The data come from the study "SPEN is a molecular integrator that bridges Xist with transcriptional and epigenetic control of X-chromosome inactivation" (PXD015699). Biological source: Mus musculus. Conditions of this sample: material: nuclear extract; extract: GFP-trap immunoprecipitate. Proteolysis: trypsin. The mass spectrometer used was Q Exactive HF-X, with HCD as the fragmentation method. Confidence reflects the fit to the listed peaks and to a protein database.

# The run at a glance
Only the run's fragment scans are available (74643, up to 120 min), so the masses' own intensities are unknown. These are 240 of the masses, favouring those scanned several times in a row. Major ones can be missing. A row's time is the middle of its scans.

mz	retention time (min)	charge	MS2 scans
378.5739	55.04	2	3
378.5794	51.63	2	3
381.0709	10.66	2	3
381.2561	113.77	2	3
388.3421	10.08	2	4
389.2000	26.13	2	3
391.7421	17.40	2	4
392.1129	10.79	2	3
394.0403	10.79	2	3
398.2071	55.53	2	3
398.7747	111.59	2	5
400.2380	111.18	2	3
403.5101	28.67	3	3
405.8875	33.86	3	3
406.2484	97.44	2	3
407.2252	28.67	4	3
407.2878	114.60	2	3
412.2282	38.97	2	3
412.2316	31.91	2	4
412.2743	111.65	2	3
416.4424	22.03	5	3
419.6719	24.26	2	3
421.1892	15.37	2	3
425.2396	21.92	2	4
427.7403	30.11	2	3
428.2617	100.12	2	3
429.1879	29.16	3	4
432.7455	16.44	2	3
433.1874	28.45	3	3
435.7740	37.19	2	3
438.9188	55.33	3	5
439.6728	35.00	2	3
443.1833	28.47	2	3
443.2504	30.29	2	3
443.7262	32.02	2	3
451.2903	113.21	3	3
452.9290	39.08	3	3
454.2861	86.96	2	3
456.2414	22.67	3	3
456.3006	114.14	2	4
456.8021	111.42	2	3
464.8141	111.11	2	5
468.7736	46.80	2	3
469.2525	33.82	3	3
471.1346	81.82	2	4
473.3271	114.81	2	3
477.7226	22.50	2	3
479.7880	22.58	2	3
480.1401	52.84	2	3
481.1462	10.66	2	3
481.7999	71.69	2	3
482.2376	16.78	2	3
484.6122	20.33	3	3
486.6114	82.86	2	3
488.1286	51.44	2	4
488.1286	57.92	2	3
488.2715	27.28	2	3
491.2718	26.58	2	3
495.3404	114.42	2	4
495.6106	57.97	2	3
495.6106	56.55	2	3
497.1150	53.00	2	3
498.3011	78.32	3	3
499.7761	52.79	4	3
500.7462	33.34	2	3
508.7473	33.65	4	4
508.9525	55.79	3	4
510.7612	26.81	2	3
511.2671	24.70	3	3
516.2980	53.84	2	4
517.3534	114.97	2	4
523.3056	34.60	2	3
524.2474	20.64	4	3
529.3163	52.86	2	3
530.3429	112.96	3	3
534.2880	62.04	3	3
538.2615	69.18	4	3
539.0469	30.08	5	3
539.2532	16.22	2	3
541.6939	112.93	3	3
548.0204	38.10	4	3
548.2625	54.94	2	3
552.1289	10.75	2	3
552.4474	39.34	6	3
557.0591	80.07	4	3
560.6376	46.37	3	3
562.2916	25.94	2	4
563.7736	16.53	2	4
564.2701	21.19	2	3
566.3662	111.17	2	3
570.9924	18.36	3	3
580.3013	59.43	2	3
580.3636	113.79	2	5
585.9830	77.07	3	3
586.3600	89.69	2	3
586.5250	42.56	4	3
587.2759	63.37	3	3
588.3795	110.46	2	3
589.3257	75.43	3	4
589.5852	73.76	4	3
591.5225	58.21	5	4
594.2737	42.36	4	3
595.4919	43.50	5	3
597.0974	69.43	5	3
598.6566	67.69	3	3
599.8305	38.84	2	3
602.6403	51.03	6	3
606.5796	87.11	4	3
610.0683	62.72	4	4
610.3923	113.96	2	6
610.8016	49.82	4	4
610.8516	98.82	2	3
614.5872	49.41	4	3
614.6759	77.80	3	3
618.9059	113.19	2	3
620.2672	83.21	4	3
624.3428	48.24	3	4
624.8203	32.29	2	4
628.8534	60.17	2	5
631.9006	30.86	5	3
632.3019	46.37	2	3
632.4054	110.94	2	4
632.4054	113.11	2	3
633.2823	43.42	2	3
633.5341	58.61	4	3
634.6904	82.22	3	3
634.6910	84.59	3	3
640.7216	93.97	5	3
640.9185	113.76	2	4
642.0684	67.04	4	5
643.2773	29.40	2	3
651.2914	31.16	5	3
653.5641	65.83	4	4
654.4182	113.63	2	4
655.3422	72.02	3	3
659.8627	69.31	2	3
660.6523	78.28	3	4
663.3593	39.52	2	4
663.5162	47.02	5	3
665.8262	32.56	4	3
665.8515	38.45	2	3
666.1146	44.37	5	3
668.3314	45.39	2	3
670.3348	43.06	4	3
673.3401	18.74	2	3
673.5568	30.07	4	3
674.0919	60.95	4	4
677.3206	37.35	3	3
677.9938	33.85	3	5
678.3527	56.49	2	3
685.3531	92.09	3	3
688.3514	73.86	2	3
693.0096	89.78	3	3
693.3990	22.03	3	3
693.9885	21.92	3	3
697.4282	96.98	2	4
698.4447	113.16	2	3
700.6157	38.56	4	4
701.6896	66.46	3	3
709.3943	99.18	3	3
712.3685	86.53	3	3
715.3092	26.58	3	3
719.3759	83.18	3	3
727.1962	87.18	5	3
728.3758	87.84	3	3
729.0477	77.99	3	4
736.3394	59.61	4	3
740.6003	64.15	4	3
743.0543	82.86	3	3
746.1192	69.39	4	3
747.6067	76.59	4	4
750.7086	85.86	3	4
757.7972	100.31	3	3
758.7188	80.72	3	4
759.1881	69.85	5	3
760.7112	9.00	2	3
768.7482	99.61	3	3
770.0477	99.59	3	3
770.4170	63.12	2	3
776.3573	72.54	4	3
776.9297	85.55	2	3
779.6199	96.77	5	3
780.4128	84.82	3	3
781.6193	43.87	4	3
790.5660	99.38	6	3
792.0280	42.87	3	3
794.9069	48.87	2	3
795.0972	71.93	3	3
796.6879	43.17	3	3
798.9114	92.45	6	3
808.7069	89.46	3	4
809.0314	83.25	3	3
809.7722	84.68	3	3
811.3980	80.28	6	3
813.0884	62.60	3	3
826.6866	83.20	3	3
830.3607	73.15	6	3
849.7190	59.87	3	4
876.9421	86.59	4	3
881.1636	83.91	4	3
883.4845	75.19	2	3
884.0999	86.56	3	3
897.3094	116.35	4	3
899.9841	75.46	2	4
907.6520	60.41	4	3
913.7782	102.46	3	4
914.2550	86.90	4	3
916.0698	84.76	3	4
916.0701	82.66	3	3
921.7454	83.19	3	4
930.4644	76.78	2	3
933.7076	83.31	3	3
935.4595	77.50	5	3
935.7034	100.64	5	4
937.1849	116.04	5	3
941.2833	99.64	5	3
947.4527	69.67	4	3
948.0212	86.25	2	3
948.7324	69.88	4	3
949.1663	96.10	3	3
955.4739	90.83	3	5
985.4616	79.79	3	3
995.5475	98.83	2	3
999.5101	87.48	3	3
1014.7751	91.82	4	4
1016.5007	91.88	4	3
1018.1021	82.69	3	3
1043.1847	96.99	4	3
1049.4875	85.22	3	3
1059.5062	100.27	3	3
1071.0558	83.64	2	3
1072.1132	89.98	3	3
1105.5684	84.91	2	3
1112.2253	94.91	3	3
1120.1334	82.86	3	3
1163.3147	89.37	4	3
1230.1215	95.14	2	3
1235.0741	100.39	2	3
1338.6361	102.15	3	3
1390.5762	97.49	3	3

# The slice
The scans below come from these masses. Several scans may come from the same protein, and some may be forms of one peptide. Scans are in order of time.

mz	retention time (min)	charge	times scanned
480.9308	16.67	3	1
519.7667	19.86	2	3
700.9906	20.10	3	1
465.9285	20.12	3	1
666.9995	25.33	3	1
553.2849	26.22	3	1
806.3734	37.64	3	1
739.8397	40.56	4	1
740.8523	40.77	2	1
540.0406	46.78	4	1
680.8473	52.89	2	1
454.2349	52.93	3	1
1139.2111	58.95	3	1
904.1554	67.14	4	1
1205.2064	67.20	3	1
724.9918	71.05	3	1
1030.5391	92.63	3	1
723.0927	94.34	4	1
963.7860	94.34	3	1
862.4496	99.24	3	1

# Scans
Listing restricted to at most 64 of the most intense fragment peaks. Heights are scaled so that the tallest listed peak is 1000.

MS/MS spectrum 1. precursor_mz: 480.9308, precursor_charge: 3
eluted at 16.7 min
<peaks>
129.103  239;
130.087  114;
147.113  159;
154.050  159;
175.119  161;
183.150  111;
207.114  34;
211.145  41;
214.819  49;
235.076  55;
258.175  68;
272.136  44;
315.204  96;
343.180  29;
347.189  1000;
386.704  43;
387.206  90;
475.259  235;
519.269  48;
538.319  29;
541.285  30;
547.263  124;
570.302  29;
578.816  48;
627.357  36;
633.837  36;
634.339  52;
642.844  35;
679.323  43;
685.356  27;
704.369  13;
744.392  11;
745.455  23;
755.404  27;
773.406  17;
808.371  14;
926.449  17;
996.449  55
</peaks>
Candidates:
#1 QRQQQQEALRR (0.99)
Identified fragments: 475.259 -> parent-NH3³⁺, 175.119 -> y1, 258.175 -> y4²⁺, 634.339 -> b10²⁺ iso1, 578.816 -> y9²⁺, 627.357 -> y5-NH3, 633.837 -> b10²⁺, 207.114 -> b3²⁺, 541.285 -> b4, 570.302 -> y9-NH3²⁺, 926.449 -> b7

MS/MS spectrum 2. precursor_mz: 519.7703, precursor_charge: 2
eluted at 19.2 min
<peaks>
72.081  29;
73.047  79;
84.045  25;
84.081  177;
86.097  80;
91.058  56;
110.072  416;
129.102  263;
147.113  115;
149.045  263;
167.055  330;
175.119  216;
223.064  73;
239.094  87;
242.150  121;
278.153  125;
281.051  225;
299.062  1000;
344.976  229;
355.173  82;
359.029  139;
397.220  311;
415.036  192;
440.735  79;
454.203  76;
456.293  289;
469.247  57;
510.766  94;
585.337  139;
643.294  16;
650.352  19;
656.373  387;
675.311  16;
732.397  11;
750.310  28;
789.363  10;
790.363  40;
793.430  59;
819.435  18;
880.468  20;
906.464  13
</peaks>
Candidates:
#1 TGSHAEPLAR (0.99)
Identified fragments: 110.072 -> Imm-H, 656.373 -> y6, 397.220 -> y7²⁺, 456.293 -> y4, 175.119 -> y1, 585.337 -> y5, 510.766 -> parent-H2O²⁺, 86.097 -> Imm-L/I, 440.735 -> y8²⁺, 454.203 -> b5, 793.430 -> y7, 469.247 -> y9²⁺, 84.045 -> Imm-E-H2O, 880.468 -> y8

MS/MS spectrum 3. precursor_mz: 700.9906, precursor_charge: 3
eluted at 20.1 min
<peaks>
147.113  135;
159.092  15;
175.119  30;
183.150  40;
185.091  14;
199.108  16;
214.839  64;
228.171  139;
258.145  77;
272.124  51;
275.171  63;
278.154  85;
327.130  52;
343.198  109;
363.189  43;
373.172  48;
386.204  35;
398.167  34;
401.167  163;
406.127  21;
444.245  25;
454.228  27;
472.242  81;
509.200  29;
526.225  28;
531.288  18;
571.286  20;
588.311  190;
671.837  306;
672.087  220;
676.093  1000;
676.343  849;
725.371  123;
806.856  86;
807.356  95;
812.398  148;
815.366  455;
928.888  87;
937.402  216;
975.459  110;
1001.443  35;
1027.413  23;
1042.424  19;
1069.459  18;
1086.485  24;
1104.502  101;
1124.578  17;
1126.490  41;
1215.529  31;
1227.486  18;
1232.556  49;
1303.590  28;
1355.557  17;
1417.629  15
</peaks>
Candidates:
#1 VKDEPDNAQEYSHGQQQK (0.99)
Identified fragments: 815.366 -> y14²⁺, 937.402 -> y16²⁺, 588.311 -> y5, 812.398 -> y7, 228.171 -> b2, 147.113 -> y1, 725.371 -> y6, 975.459 -> y8, 343.198 -> b3, 1104.502 -> y9, 807.356 -> y14-NH3²⁺ iso1, 928.888 -> y16-NH3²⁺, 806.856 -> y14-NH3²⁺, 472.242 -> b4, 258.145 -> y2-NH3, 275.171 -> y2, 327.130 -> PDN internal, 1232.556 -> y10, 373.172 -> KDE internal, 363.189 -> y6²⁺, 1126.490 -> b10, 386.204 -> y3-NH3, 1001.443 -> y17²⁺, 398.167 -> PDNA internal, 1215.529 -> y10-NH3, 526.225 -> PDNAQ internal, 1303.590 -> y11, 454.228 -> b4-H2O, 444.245 -> a4, 1086.485 -> y9-H2O, 571.286 -> y5-NH3, 531.288 -> y4, 1417.629 -> y12

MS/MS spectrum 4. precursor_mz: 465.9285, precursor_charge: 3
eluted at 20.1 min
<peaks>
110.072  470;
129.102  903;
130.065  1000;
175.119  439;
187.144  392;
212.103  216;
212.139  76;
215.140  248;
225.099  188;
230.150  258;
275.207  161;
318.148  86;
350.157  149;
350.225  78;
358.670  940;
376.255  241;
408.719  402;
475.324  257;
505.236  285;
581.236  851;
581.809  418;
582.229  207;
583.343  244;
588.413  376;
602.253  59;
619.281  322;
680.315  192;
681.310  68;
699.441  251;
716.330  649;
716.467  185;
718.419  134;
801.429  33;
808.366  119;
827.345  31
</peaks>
Candidates:
#1 HSAGGGNVQIVTKK (0.99)
Identified fragments: 129.102 -> y1-H2O, 581.236 -> b7, 110.072 -> Imm-H, 588.413 -> y5, 475.324 -> y4, 699.441 -> y6-NH3, 376.255 -> y3, 680.315 -> b8, 225.099 -> b2, 716.467 -> y6, 275.207 -> y2, 808.366 -> b9, 350.225 -> y6-NH3²⁺

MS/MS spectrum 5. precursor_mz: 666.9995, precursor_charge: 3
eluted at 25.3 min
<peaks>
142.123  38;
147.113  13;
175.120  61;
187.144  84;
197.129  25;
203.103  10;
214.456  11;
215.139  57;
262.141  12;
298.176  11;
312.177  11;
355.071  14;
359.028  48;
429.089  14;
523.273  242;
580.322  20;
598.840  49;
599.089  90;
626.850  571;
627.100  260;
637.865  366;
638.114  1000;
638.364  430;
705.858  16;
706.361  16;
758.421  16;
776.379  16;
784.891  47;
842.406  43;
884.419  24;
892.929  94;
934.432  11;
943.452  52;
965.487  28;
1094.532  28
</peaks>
Candidates:
#1 ITTDSASTKETNNIPNHR (0.99)
Identified fragments: 523.273 -> y4, 892.929 -> y16²⁺, 187.144 -> a2, 175.120 -> y1, 215.139 -> b2, 943.452 -> y17²⁺, 784.891 -> y14²⁺, 842.406 -> y15²⁺, 1094.532 -> y9, 965.487 -> y8, 197.129 -> b2-H2O, 884.419 -> y16-NH3²⁺, 705.858 -> y12²⁺, 706.361 -> y12²⁺ iso1, 776.379 -> y14-NH3²⁺, 262.141 -> y4²⁺, 312.177 -> y2, 298.176 -> b3-H2O

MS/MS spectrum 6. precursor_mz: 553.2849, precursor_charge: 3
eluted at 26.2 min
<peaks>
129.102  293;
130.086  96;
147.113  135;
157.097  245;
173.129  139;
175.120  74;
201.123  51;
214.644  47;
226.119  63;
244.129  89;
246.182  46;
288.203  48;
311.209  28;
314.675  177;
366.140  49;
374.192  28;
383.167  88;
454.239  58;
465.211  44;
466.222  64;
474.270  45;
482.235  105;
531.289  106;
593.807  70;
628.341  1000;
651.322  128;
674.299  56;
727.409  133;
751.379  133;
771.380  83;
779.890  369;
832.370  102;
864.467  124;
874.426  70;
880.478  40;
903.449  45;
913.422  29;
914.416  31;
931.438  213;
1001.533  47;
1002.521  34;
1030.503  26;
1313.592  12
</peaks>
Candidates:
#1 VGSLDNAHHVPGGGNVK (0.99)
Identified fragments: 628.341 -> y7, 779.890 -> y16²⁺, 129.102 -> a2, 157.097 -> b2, 931.438 -> b9, 314.675 -> y7²⁺, 173.129 -> SL-CO internal, 147.113 -> y1, 727.409 -> y8, 751.379 -> y15²⁺, 651.322 -> y13²⁺, 864.467 -> y9, 531.289 -> y6, 482.235 -> PGGGNV internal, 130.086 -> y1-NH3, 244.129 -> b3, 383.167 -> PGGGN internal, 771.380 -> y16-NH3²⁺, 593.807 -> y12²⁺, 466.222 -> b9²⁺, 226.119 -> b3-H2O, 201.123 -> SL internal, 1001.533 -> y10, 246.182 -> y2, 903.449 -> a9, 474.270 -> y5, 914.416 -> b9-NH3, 913.422 -> b9-H2O, 374.192 -> HHV internal, 1030.503 -> b10

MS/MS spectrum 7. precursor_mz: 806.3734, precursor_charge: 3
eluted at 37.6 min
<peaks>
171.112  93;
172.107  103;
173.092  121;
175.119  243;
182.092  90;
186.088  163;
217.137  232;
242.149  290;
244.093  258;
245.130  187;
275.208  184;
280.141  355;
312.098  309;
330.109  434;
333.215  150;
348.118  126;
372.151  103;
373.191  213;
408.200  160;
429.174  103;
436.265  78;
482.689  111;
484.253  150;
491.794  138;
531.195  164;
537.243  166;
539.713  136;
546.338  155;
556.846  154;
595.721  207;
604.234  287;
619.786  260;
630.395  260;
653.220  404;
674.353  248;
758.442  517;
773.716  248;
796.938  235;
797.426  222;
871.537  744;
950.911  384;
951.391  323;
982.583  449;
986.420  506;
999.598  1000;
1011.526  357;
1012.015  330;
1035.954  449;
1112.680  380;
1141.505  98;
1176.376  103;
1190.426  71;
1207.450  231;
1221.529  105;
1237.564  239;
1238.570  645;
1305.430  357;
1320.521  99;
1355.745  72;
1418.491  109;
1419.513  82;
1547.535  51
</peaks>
Candidates:
#1 AAHQES[+79.9663]DNENEIQIQNQLKK (0.95)
Identified fragments: 999.598 -> y8, 871.537 -> y7, 758.442 -> y6, 982.583 -> y8-NH3, 653.220 -> b11²⁺, 1112.680 -> y9, 1305.430 -> b11, 280.141 -> b3, 951.391 -> b16²⁺, 242.149 -> IQ internal, 604.234 -> b11-H3PO4²⁺, 630.395 -> y5, 244.093 -> NE internal, 773.716 -> parent-H3PO4³⁺, 1207.450 -> b11-H3PO4, 275.208 -> y2, 537.243 -> b5, 408.200 -> b4, 556.846 -> y9²⁺, 484.253 -> QIQN internal, 491.794 -> y8-NH3²⁺, 539.713 -> b10-H3PO4²⁺, 482.689 -> b9-H3PO4²⁺, 436.265 -> y7²⁺, 1355.745 -> y11

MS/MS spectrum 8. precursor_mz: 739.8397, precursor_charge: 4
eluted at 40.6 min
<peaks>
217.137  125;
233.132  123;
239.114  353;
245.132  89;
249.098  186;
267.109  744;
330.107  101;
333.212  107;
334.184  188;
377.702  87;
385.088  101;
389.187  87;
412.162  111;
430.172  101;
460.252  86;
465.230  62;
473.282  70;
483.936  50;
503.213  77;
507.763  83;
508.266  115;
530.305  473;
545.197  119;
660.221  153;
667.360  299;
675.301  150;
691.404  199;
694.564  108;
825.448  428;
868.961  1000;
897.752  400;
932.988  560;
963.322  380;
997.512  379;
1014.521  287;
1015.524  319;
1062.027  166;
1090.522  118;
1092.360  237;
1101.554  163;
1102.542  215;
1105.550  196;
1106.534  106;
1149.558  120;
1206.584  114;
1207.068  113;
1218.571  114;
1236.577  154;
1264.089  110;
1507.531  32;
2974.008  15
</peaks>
Candidates:
#1 HEYDDSSEEQSAEIRGQLQSHGVQAR (0.99)
Identified fragments: 868.961 -> y16²⁺, 267.109 -> b2, 932.988 -> y17²⁺, 530.305 -> y5, 825.448 -> y15²⁺, 963.322 -> b8, 997.512 -> y18²⁺, 239.114 -> a2, 667.360 -> y6, 1092.360 -> b9, 1105.550 -> y20²⁺, 334.184 -> y6²⁺, 249.098 -> b2-H2O, 1062.027 -> y19²⁺, 660.221 -> b5, 545.197 -> b4, 1206.584 -> y22²⁺, 412.162 -> b3-H2O, 1264.089 -> y23²⁺, 430.172 -> b3, 377.702 -> y7²⁺, 473.282 -> y4, 483.936 -> y13³⁺, 1507.531 -> b13

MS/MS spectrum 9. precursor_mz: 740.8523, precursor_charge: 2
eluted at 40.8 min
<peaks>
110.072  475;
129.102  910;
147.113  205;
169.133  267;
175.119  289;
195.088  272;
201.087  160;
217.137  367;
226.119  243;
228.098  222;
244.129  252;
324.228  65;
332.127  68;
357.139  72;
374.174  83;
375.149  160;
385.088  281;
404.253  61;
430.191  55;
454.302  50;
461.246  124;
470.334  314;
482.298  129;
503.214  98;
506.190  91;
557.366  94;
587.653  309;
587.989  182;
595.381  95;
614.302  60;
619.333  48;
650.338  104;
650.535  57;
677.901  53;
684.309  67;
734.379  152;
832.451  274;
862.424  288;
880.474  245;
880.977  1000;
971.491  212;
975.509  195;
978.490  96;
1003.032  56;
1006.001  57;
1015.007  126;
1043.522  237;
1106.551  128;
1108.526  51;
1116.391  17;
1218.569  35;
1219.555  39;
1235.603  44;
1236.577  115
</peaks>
Candidates:
#1 SSAEMIENTNSLGK (0.99)
Identified fragments: 129.102 -> y1-H2O, 862.424 -> y8, 228.098 -> b3-H2O, 147.113 -> y1, 975.509 -> y9, 375.149 -> b4, 1106.551 -> y10, 506.190 -> b5, 357.139 -> b4-H2O, 404.253 -> y4, 619.333 -> y6, 1235.603 -> y11, 1218.569 -> y11-NH3

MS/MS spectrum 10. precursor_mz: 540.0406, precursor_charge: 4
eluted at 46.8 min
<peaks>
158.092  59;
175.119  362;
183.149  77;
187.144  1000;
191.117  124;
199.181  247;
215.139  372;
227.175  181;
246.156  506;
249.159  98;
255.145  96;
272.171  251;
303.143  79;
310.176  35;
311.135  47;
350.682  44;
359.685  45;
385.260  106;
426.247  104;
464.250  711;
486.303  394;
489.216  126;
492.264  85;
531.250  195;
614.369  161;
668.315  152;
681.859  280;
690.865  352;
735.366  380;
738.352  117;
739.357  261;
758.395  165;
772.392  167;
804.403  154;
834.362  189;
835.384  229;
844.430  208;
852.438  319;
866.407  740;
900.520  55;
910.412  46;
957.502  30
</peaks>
Candidates:
#1 GRGLEEEPRGVISYQTLPR (0.90)
Identified fragments: 486.303 -> y4, 175.119 -> y1, 690.865 -> b13²⁺, 681.859 -> b13-H2O²⁺, 272.171 -> y2, 772.392 -> b14²⁺, 614.369 -> y5, 385.260 -> y3, 255.145 -> y2-NH3, 158.092 -> y1-NH3

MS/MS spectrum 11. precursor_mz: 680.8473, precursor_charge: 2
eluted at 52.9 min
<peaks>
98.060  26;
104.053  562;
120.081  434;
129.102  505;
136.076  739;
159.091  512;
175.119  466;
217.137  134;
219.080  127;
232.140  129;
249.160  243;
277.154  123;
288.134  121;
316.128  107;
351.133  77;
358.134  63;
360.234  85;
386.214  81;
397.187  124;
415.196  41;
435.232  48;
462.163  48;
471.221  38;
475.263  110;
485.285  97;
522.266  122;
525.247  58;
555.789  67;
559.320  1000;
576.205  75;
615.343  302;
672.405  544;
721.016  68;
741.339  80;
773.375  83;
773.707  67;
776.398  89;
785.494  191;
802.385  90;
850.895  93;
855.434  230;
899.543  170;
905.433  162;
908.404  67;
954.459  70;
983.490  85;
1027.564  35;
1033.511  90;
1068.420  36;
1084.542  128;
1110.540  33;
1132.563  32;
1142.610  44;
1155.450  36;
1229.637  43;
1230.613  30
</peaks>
Candidates:
#1 MSDQNIIPSVTR (0.99)
Identified fragments: 559.320 -> y5, 104.053 -> Imm-M, 672.405 -> y6, 175.119 -> y1, 785.494 -> y7, 899.543 -> y8, 219.080 -> b2, 802.385 -> b7, 576.205 -> b5, 358.134 -> DQN internal, 462.163 -> b4, 1142.610 -> y10, 1229.637 -> y11, 471.221 -> DQNI internal

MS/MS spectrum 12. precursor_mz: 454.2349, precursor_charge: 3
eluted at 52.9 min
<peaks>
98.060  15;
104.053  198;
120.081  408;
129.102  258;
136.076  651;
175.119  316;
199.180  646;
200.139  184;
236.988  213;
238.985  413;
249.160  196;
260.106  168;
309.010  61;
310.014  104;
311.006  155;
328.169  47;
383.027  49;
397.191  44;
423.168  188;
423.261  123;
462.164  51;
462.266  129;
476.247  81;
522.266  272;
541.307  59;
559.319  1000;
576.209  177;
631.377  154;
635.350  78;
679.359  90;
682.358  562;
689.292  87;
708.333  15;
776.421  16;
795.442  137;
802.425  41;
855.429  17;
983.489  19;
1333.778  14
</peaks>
The same neutral mass as scan 11, at another charge and at about the same time. The peaks in common include that scan's b4, b5, y1 and y5.
Candidates:
#1 MSDQNIIPSVTR (0.99)
Identified fragments: 559.319 -> y5, 175.119 -> y1, 104.053 -> Imm-M, 576.209 -> b5, 462.266 -> y4, 689.292 -> b6, 541.307 -> y5-H2O, 462.164 -> b4

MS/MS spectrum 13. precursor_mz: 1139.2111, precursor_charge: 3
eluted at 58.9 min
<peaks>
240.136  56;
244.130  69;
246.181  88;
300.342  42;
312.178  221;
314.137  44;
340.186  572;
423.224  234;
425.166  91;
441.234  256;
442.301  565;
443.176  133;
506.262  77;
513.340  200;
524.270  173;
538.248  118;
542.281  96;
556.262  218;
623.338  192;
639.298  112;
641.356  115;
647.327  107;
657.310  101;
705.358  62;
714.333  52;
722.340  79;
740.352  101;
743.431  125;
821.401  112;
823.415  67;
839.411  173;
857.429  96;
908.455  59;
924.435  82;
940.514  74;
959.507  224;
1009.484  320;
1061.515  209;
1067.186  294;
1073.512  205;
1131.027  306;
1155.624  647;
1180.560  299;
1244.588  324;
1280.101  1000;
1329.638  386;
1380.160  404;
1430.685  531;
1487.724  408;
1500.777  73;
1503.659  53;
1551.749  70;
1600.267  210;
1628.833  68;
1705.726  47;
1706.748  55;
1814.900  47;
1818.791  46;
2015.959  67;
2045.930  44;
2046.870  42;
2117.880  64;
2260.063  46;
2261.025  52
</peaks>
Candidates:
#1 SEPELTTVAEVDESNGEEKSEPVSETEAPVVK (0.99)
Identified fragments: 1280.101 -> y24²⁺, 1155.624 -> y11, 340.186 -> PEL internal, 442.301 -> y4, 1430.685 -> y27²⁺, 1380.160 -> y26²⁺, 1329.638 -> y25²⁺, 1244.588 -> y23²⁺, 1067.186 -> y30³⁺, 441.234 -> PELT internal, 959.507 -> y9, 556.262 -> b5, 1600.267 -> y30²⁺, 513.340 -> y5, 839.411 -> b8-H2O, 443.176 -> b4, 743.431 -> y7, 538.248 -> b5-H2O, 639.298 -> b6-H2O, 657.310 -> b6, 740.352 -> b7-H2O, 542.281 -> PELTT internal, 857.429 -> b8, 425.166 -> b4-H2O, 246.181 -> y2, 1551.749 -> y29²⁺, 1628.833 -> y15, 2015.959 -> y19, 2261.025 -> b21, 1814.900 -> y17, 2260.063 -> y21, 314.137 -> b3

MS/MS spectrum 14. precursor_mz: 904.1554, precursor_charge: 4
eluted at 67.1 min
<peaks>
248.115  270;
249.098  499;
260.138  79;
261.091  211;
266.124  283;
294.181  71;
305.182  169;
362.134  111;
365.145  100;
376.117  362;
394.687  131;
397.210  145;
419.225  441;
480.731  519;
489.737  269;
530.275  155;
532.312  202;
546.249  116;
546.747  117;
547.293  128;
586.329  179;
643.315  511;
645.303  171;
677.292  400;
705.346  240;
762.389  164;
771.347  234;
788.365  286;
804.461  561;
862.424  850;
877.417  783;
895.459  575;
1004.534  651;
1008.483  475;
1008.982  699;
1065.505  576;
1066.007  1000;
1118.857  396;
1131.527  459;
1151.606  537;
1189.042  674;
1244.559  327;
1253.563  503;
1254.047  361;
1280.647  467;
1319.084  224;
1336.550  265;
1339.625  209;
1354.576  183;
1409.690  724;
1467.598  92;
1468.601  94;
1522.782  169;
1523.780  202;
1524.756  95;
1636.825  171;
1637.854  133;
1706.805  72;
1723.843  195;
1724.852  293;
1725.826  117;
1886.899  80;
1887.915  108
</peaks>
Candidates:
#1 QHPLADGSATMEDMNEYSNIEEFAEGSKINASK (0.99)
Identified fragments: 1066.007 -> y19²⁺ iso1, 862.424 -> y16²⁺, 877.417 -> b9, 1409.690 -> y13, 1008.982 -> y18²⁺ iso1, 1004.534 -> y10, 1065.505 -> y19²⁺, 804.461 -> y8, 1151.606 -> y11, 480.731 -> b10-H2O²⁺, 249.098 -> b2-NH3, 1008.483 -> y18²⁺, 1280.647 -> y12, 419.225 -> y4, 677.292 -> b13²⁺, 376.117 -> MED internal, 1244.559 -> y22-NH3²⁺, 1724.852 -> y16 iso1, 788.365 -> b8-H2O, 266.124 -> b2, 248.115 -> b2-H2O, 489.737 -> b10²⁺, 1336.550 -> b13-NH3, 705.346 -> y13²⁺, 261.091 -> ME internal, 532.312 -> y5, 1523.780 -> y14 iso1, 1723.843 -> y16, 645.303 -> b6-NH3, 1636.825 -> y15, 1522.782 -> y14, 305.182 -> y3, 530.275 -> b5-NH3, 397.210 -> PLAD internal, 394.687 -> b8-H2O²⁺, 547.293 -> b5, 546.747 -> b11-NH3²⁺, 546.249 -> b11-H2O²⁺, 1887.915 -> y17 iso1, 365.145 -> YSN internal, 1468.601 -> b27-H2O²⁺, 1467.598 -> b14-NH3, 1886.899 -> y17, 1706.805 -> y16-NH3

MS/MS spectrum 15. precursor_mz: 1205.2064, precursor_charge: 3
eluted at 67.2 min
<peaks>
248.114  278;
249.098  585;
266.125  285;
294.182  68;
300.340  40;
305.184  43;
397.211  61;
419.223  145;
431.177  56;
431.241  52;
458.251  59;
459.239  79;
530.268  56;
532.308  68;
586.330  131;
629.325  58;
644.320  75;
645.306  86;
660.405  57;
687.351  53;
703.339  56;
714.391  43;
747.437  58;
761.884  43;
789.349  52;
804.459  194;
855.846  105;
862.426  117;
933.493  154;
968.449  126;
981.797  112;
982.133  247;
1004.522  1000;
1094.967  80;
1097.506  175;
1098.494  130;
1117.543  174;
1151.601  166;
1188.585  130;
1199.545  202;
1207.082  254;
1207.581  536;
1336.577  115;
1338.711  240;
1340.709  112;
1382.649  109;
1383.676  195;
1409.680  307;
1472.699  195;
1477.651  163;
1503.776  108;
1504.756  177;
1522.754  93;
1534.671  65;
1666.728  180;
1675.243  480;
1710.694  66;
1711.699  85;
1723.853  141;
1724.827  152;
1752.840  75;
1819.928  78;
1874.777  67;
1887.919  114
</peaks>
Same neutral mass as scan 14, in a different charge state and at about the same time. Recurring here: scan 14's y5, y8, y10, y11, y13, y14, y16 and y16²⁺.
Candidates:
#1 QHPLADGSATMEDMNEYSNIEEFAEGSKINASK (0.90)
Identified fragments: 1004.522 -> y10, 249.098 -> b2-NH3, 1409.680 -> y13, 266.125 -> b2, 248.114 -> b2-H2O, 1199.545 -> parent-NH3³⁺, 804.459 -> y8, 1504.756 -> y14-H2O, 1151.601 -> y11, 933.493 -> y9, 419.223 -> y4, 1723.853 -> y16, 862.426 -> y16²⁺, 855.846 -> b16-NH3²⁺, 1522.754 -> y14, 645.306 -> b6-NH3, 1711.699 -> b16-NH3 iso1, 459.239 -> b4-NH3, 644.320 -> b6-H2O, 532.308 -> y5, 1710.694 -> b16-NH3, 397.211 -> PLAD internal, 458.251 -> b4-H2O, 747.437 -> y7, 660.405 -> y6, 530.268 -> b5-NH3, 789.349 -> b8-NH3, 761.884 -> y14²⁺, 305.184 -> y3

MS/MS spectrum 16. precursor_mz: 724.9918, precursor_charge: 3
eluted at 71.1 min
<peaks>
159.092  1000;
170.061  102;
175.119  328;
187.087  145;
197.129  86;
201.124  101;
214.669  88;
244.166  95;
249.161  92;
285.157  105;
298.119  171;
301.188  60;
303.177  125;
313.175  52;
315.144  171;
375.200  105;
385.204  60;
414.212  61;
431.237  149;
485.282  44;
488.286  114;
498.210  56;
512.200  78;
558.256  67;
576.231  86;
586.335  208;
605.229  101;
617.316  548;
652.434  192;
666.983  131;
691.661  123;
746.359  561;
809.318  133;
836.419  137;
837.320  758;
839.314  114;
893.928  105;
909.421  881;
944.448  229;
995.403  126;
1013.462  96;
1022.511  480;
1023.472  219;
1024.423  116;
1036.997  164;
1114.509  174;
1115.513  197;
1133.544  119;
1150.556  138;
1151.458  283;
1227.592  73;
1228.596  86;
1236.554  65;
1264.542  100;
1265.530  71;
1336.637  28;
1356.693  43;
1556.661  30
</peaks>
Candidates:
#1 SMRDDTMWQLYEWQQR (0.99)
Identified fragments: 159.092 -> Imm-W, 909.421 -> y6, 837.320 -> b7, 746.359 -> y5, 617.316 -> y4, 1022.511 -> y7, 175.119 -> y1, 1151.458 -> b9, 315.144 -> WQ internal, 431.237 -> y3, 1150.556 -> y8, 303.177 -> y2, 1133.544 -> y8-NH3, 605.229 -> b5, 1264.542 -> b10, 576.231 -> b9²⁺, 512.200 -> b8²⁺, 1236.554 -> a10, 414.212 -> y3-NH3, 1556.661 -> b12, 1336.637 -> y9

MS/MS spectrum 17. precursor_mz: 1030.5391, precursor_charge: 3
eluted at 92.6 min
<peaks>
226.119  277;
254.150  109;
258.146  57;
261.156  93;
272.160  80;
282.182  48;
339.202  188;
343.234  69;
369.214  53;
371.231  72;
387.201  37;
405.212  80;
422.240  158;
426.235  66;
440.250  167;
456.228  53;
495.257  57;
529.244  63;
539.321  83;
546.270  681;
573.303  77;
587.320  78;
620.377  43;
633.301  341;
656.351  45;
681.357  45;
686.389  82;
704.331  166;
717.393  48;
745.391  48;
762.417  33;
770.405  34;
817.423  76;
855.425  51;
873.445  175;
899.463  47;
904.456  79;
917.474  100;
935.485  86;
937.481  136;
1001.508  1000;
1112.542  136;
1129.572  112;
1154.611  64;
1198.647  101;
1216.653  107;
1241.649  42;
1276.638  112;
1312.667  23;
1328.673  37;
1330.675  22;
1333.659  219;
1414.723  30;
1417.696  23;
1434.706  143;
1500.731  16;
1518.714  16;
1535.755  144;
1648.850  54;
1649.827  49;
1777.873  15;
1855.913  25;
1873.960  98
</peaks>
Candidates:
#1 ISAVFSVSGSPLAPQLTTGFQPSLASPGMNK (0.99)
Identified fragments: 1001.508 -> y10, 546.270 -> y5, 633.301 -> y6, 226.119 -> PQ internal, 1333.659 -> y13, 339.202 -> PQL internal, 440.250 -> PQLT internal, 704.331 -> y7, 1535.755 -> y15, 1434.706 -> y14, 1112.542 -> y11-NH3, 937.481 -> y18²⁺, 1129.572 -> y11, 1276.638 -> y12, 254.150 -> b3-H2O, 1216.653 -> b13, 1198.647 -> b13-H2O, 917.474 -> b10-H2O, 1873.960 -> y18, 261.156 -> y2, 935.485 -> b10, 686.389 -> b7-H2O, 405.212 -> SAVF internal, 272.160 -> b3, 904.456 -> y9, 587.320 -> b6-H2O, 817.423 -> y8, 371.231 -> b4, 343.234 -> a4, 426.235 -> QPSL internal, 529.244 -> y5-NH3, 258.146 -> SAV internal, 1648.850 -> y16, 369.214 -> SPLA internal, 282.182 -> PLA internal, 620.377 -> PLAPQL internal, 1417.696 -> y14-NH3, 1518.714 -> y15-NH3

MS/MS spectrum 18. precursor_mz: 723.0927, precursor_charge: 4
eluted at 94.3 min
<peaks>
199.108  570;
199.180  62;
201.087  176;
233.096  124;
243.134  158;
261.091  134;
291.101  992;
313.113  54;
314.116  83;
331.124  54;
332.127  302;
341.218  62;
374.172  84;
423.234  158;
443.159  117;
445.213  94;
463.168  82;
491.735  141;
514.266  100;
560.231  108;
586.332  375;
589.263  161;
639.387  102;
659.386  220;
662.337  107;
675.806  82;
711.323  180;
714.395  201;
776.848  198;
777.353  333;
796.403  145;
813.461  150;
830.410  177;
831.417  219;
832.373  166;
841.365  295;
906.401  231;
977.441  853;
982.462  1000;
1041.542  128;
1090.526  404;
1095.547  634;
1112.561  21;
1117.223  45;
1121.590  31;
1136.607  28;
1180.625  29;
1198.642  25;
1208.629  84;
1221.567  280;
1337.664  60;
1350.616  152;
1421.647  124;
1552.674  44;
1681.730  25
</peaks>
Candidates:
#1 LATHPFEADLLEMAEMIAEDEEKEK (0.99)
Identified fragments: 982.462 -> b9, 977.441 -> y8, 1095.547 -> b10, 1090.526 -> y9, 777.353 -> y6, 332.127 -> EMA internal, 841.365 -> y14²⁺, 1221.567 -> y10, 906.401 -> y7, 776.848 -> y13²⁺, 711.323 -> y12²⁺, 201.087 -> EA internal, 832.373 -> y14-H2O²⁺, 243.134 -> LE internal, 423.234 -> b4, 1350.616 -> y11, 796.403 -> b7, 491.735 -> b9²⁺, 261.091 -> EM internal, 233.096 -> EM-CO internal, 1421.647 -> y12, 560.231 -> PFEAD internal, 662.337 -> y5, 445.213 -> LEMA internal, 374.172 -> PFE internal, 1208.629 -> b11, 314.116 -> EMA-H2O internal, 675.806 -> y11²⁺, 463.168 -> MAEM internal, 1337.664 -> b12, 1552.674 -> y13, 1681.730 -> y14

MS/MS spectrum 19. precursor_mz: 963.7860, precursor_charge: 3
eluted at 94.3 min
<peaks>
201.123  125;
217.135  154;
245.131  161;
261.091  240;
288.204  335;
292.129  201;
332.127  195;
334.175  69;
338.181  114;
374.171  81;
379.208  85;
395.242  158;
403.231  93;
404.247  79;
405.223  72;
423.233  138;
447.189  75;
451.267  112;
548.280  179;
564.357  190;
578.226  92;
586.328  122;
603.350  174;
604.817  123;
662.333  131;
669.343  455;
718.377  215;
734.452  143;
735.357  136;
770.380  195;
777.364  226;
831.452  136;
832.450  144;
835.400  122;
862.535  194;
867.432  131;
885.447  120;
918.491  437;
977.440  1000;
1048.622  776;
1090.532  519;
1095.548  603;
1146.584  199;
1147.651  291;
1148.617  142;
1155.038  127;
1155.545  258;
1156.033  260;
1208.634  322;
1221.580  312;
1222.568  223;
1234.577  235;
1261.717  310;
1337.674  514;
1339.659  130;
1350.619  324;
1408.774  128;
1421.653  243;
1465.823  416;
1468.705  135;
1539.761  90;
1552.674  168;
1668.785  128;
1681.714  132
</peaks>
The same neutral mass as scan 18, at another charge and at about the same time. The peaks in common include scan 18's y6, y8, y9, y10, y11, y12, y13 and y14.
Candidates:
#1 LATHPFEADLLEMAEMIAEDEEKEK (0.99)
Identified fragments: 977.440 -> y8, 1095.548 -> b10, 1090.532 -> y9, 1337.674 -> b12, 669.343 -> b12²⁺, 1350.619 -> y11, 1208.634 -> b11, 1221.580 -> y10, 1421.653 -> y12, 261.091 -> EM internal, 1234.577 -> b22-H2O²⁺, 777.364 -> y6, 770.380 -> b14²⁺, 332.127 -> EMA internal, 548.280 -> b10²⁺, 1552.674 -> y13, 245.131 -> PF internal, 395.242 -> a4, 217.135 -> PF-CO internal, 423.233 -> b4, 1468.705 -> b13, 1681.714 -> y14, 662.333 -> y5, 867.432 -> b8, 1668.785 -> b15, 604.817 -> b11²⁺, 1539.761 -> b14, 374.171 -> PFE internal, 404.247 -> y3, 405.223 -> b4-H2O, 334.175 -> b6²⁺

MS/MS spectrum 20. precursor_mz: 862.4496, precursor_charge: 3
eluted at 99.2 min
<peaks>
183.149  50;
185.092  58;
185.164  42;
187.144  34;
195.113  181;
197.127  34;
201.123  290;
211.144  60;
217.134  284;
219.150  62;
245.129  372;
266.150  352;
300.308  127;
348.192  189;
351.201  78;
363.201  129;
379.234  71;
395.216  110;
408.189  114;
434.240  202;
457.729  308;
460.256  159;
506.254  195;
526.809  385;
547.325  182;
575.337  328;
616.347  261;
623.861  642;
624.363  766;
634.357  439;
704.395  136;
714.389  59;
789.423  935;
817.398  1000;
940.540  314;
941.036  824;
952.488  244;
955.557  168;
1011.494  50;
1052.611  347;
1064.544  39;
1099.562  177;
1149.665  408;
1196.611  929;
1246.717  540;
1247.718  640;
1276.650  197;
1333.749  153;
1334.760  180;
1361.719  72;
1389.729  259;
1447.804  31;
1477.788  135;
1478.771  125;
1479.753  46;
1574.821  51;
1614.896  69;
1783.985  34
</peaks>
Candidates:
#1 [-17.0265]-QNHPLPFPPPPALPFYPASVYPR (0.90)
Identified fragments: 817.398 -> b7, 789.423 -> y7, 1196.611 -> y10, 266.150 -> PPA internal, 457.729 -> b8²⁺, 1389.729 -> b13, 952.488 -> y8, 1276.650 -> b12, 506.254 -> b9²⁺, 1099.562 -> y9, 460.256 -> PPPPA internal, 1477.788 -> y13, 363.201 -> PPPA internal, 408.189 -> PFY internal, 395.216 -> y7²⁺, 379.234 -> PPAL internal, 1574.821 -> y14, 1011.494 -> b9

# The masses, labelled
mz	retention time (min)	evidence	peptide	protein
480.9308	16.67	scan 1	QRQQQQEALRR	Gigyf2
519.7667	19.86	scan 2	TGSHAEPLAR	FAM120A
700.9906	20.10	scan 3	VKDEPDNAQEYSHGQQQK	Zmym4
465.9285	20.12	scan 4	HSAGGGNVQIVTKK	a variant or close relative of Map2
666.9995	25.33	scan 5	ITTDSASTKETNNIPNHR	Plekha5
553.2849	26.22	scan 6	VGSLDNAHHVPGGGNVK	Map2
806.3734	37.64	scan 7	AAHQES[+79.9663]DNENEIQIQNQLKK	Zmym4
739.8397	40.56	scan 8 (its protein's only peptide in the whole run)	HEYDDSSEEQSAEIRGQLQSHGVQAR	Rbm10 (rests on one peptide)
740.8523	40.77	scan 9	SSAEMIENTNSLGK	Zmym4
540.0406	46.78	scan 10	GRGLEEEPRGVISYQTLPR	Plekha5
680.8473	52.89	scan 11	MSDQNIIPSVTR	Gigyf2
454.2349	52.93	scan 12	MSDQNIIPSVTR	Gigyf2
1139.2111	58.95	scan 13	SEPELTTVAEVDESNGEEKSEPVSETEAPVVK	Plekha5
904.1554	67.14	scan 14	QHPLADGSATMEDMNEYSNIEEFAEGSKINASK	Hnrnpdl
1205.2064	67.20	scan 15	QHPLADGSATMEDMNEYSNIEEFAEGSKINASK	Hnrnpdl
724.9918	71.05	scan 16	SMRDDTMWQLYEWQQR	Plekha5
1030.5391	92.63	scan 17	ISAVFSVSGSPLAPQLTTGFQPSLASPGMNK	Zmym4
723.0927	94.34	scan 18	LATHPFEADLLEMAEMIAEDEEKEK	Zmym4
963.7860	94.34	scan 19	LATHPFEADLLEMAEMIAEDEEKEK	Zmym4
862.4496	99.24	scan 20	[-17.0265]-QNHPLPFPPPPALPFYPASVYPR	FAM120A

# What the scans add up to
- Scans 1, 11 and 12: 2 peptides of GRB10-interacting GYF protein 2 (Gigyf2, Q6Y7W8). These scans cover residues 671-682 and 899-909 of its 1291 residues.
- Scans 2 and 20: 2 peptides of Constitutive coactivator of PPAR-gamma-like protein 1 (FAM120A, Q6A0A9). These scans cover residues 483-492 and 849-871 of its 1112 residues.
- Scans 3, 7, 9, 17, 18 and 19: 5 peptides of Zinc finger MYM-type protein 4 (Zmym4, A2A791). These scans cover residues 116-135, 272-289, 297-327, 539-552 and 1038-1062 of its 1549 residues.
- Scans 4 and 6: 2 peptides of Microtubule-associated protein 2 (Map2, P20357) or of its close relatives.
- Scans 5, 10, 13 and 16: 4 peptides of Pleckstrin homology domain containing, family A member 5 (Plekha5, E9Q6H8). These scans cover residues 287-304, 430-448, 500-515 and 975-1006 of its 1269 residues.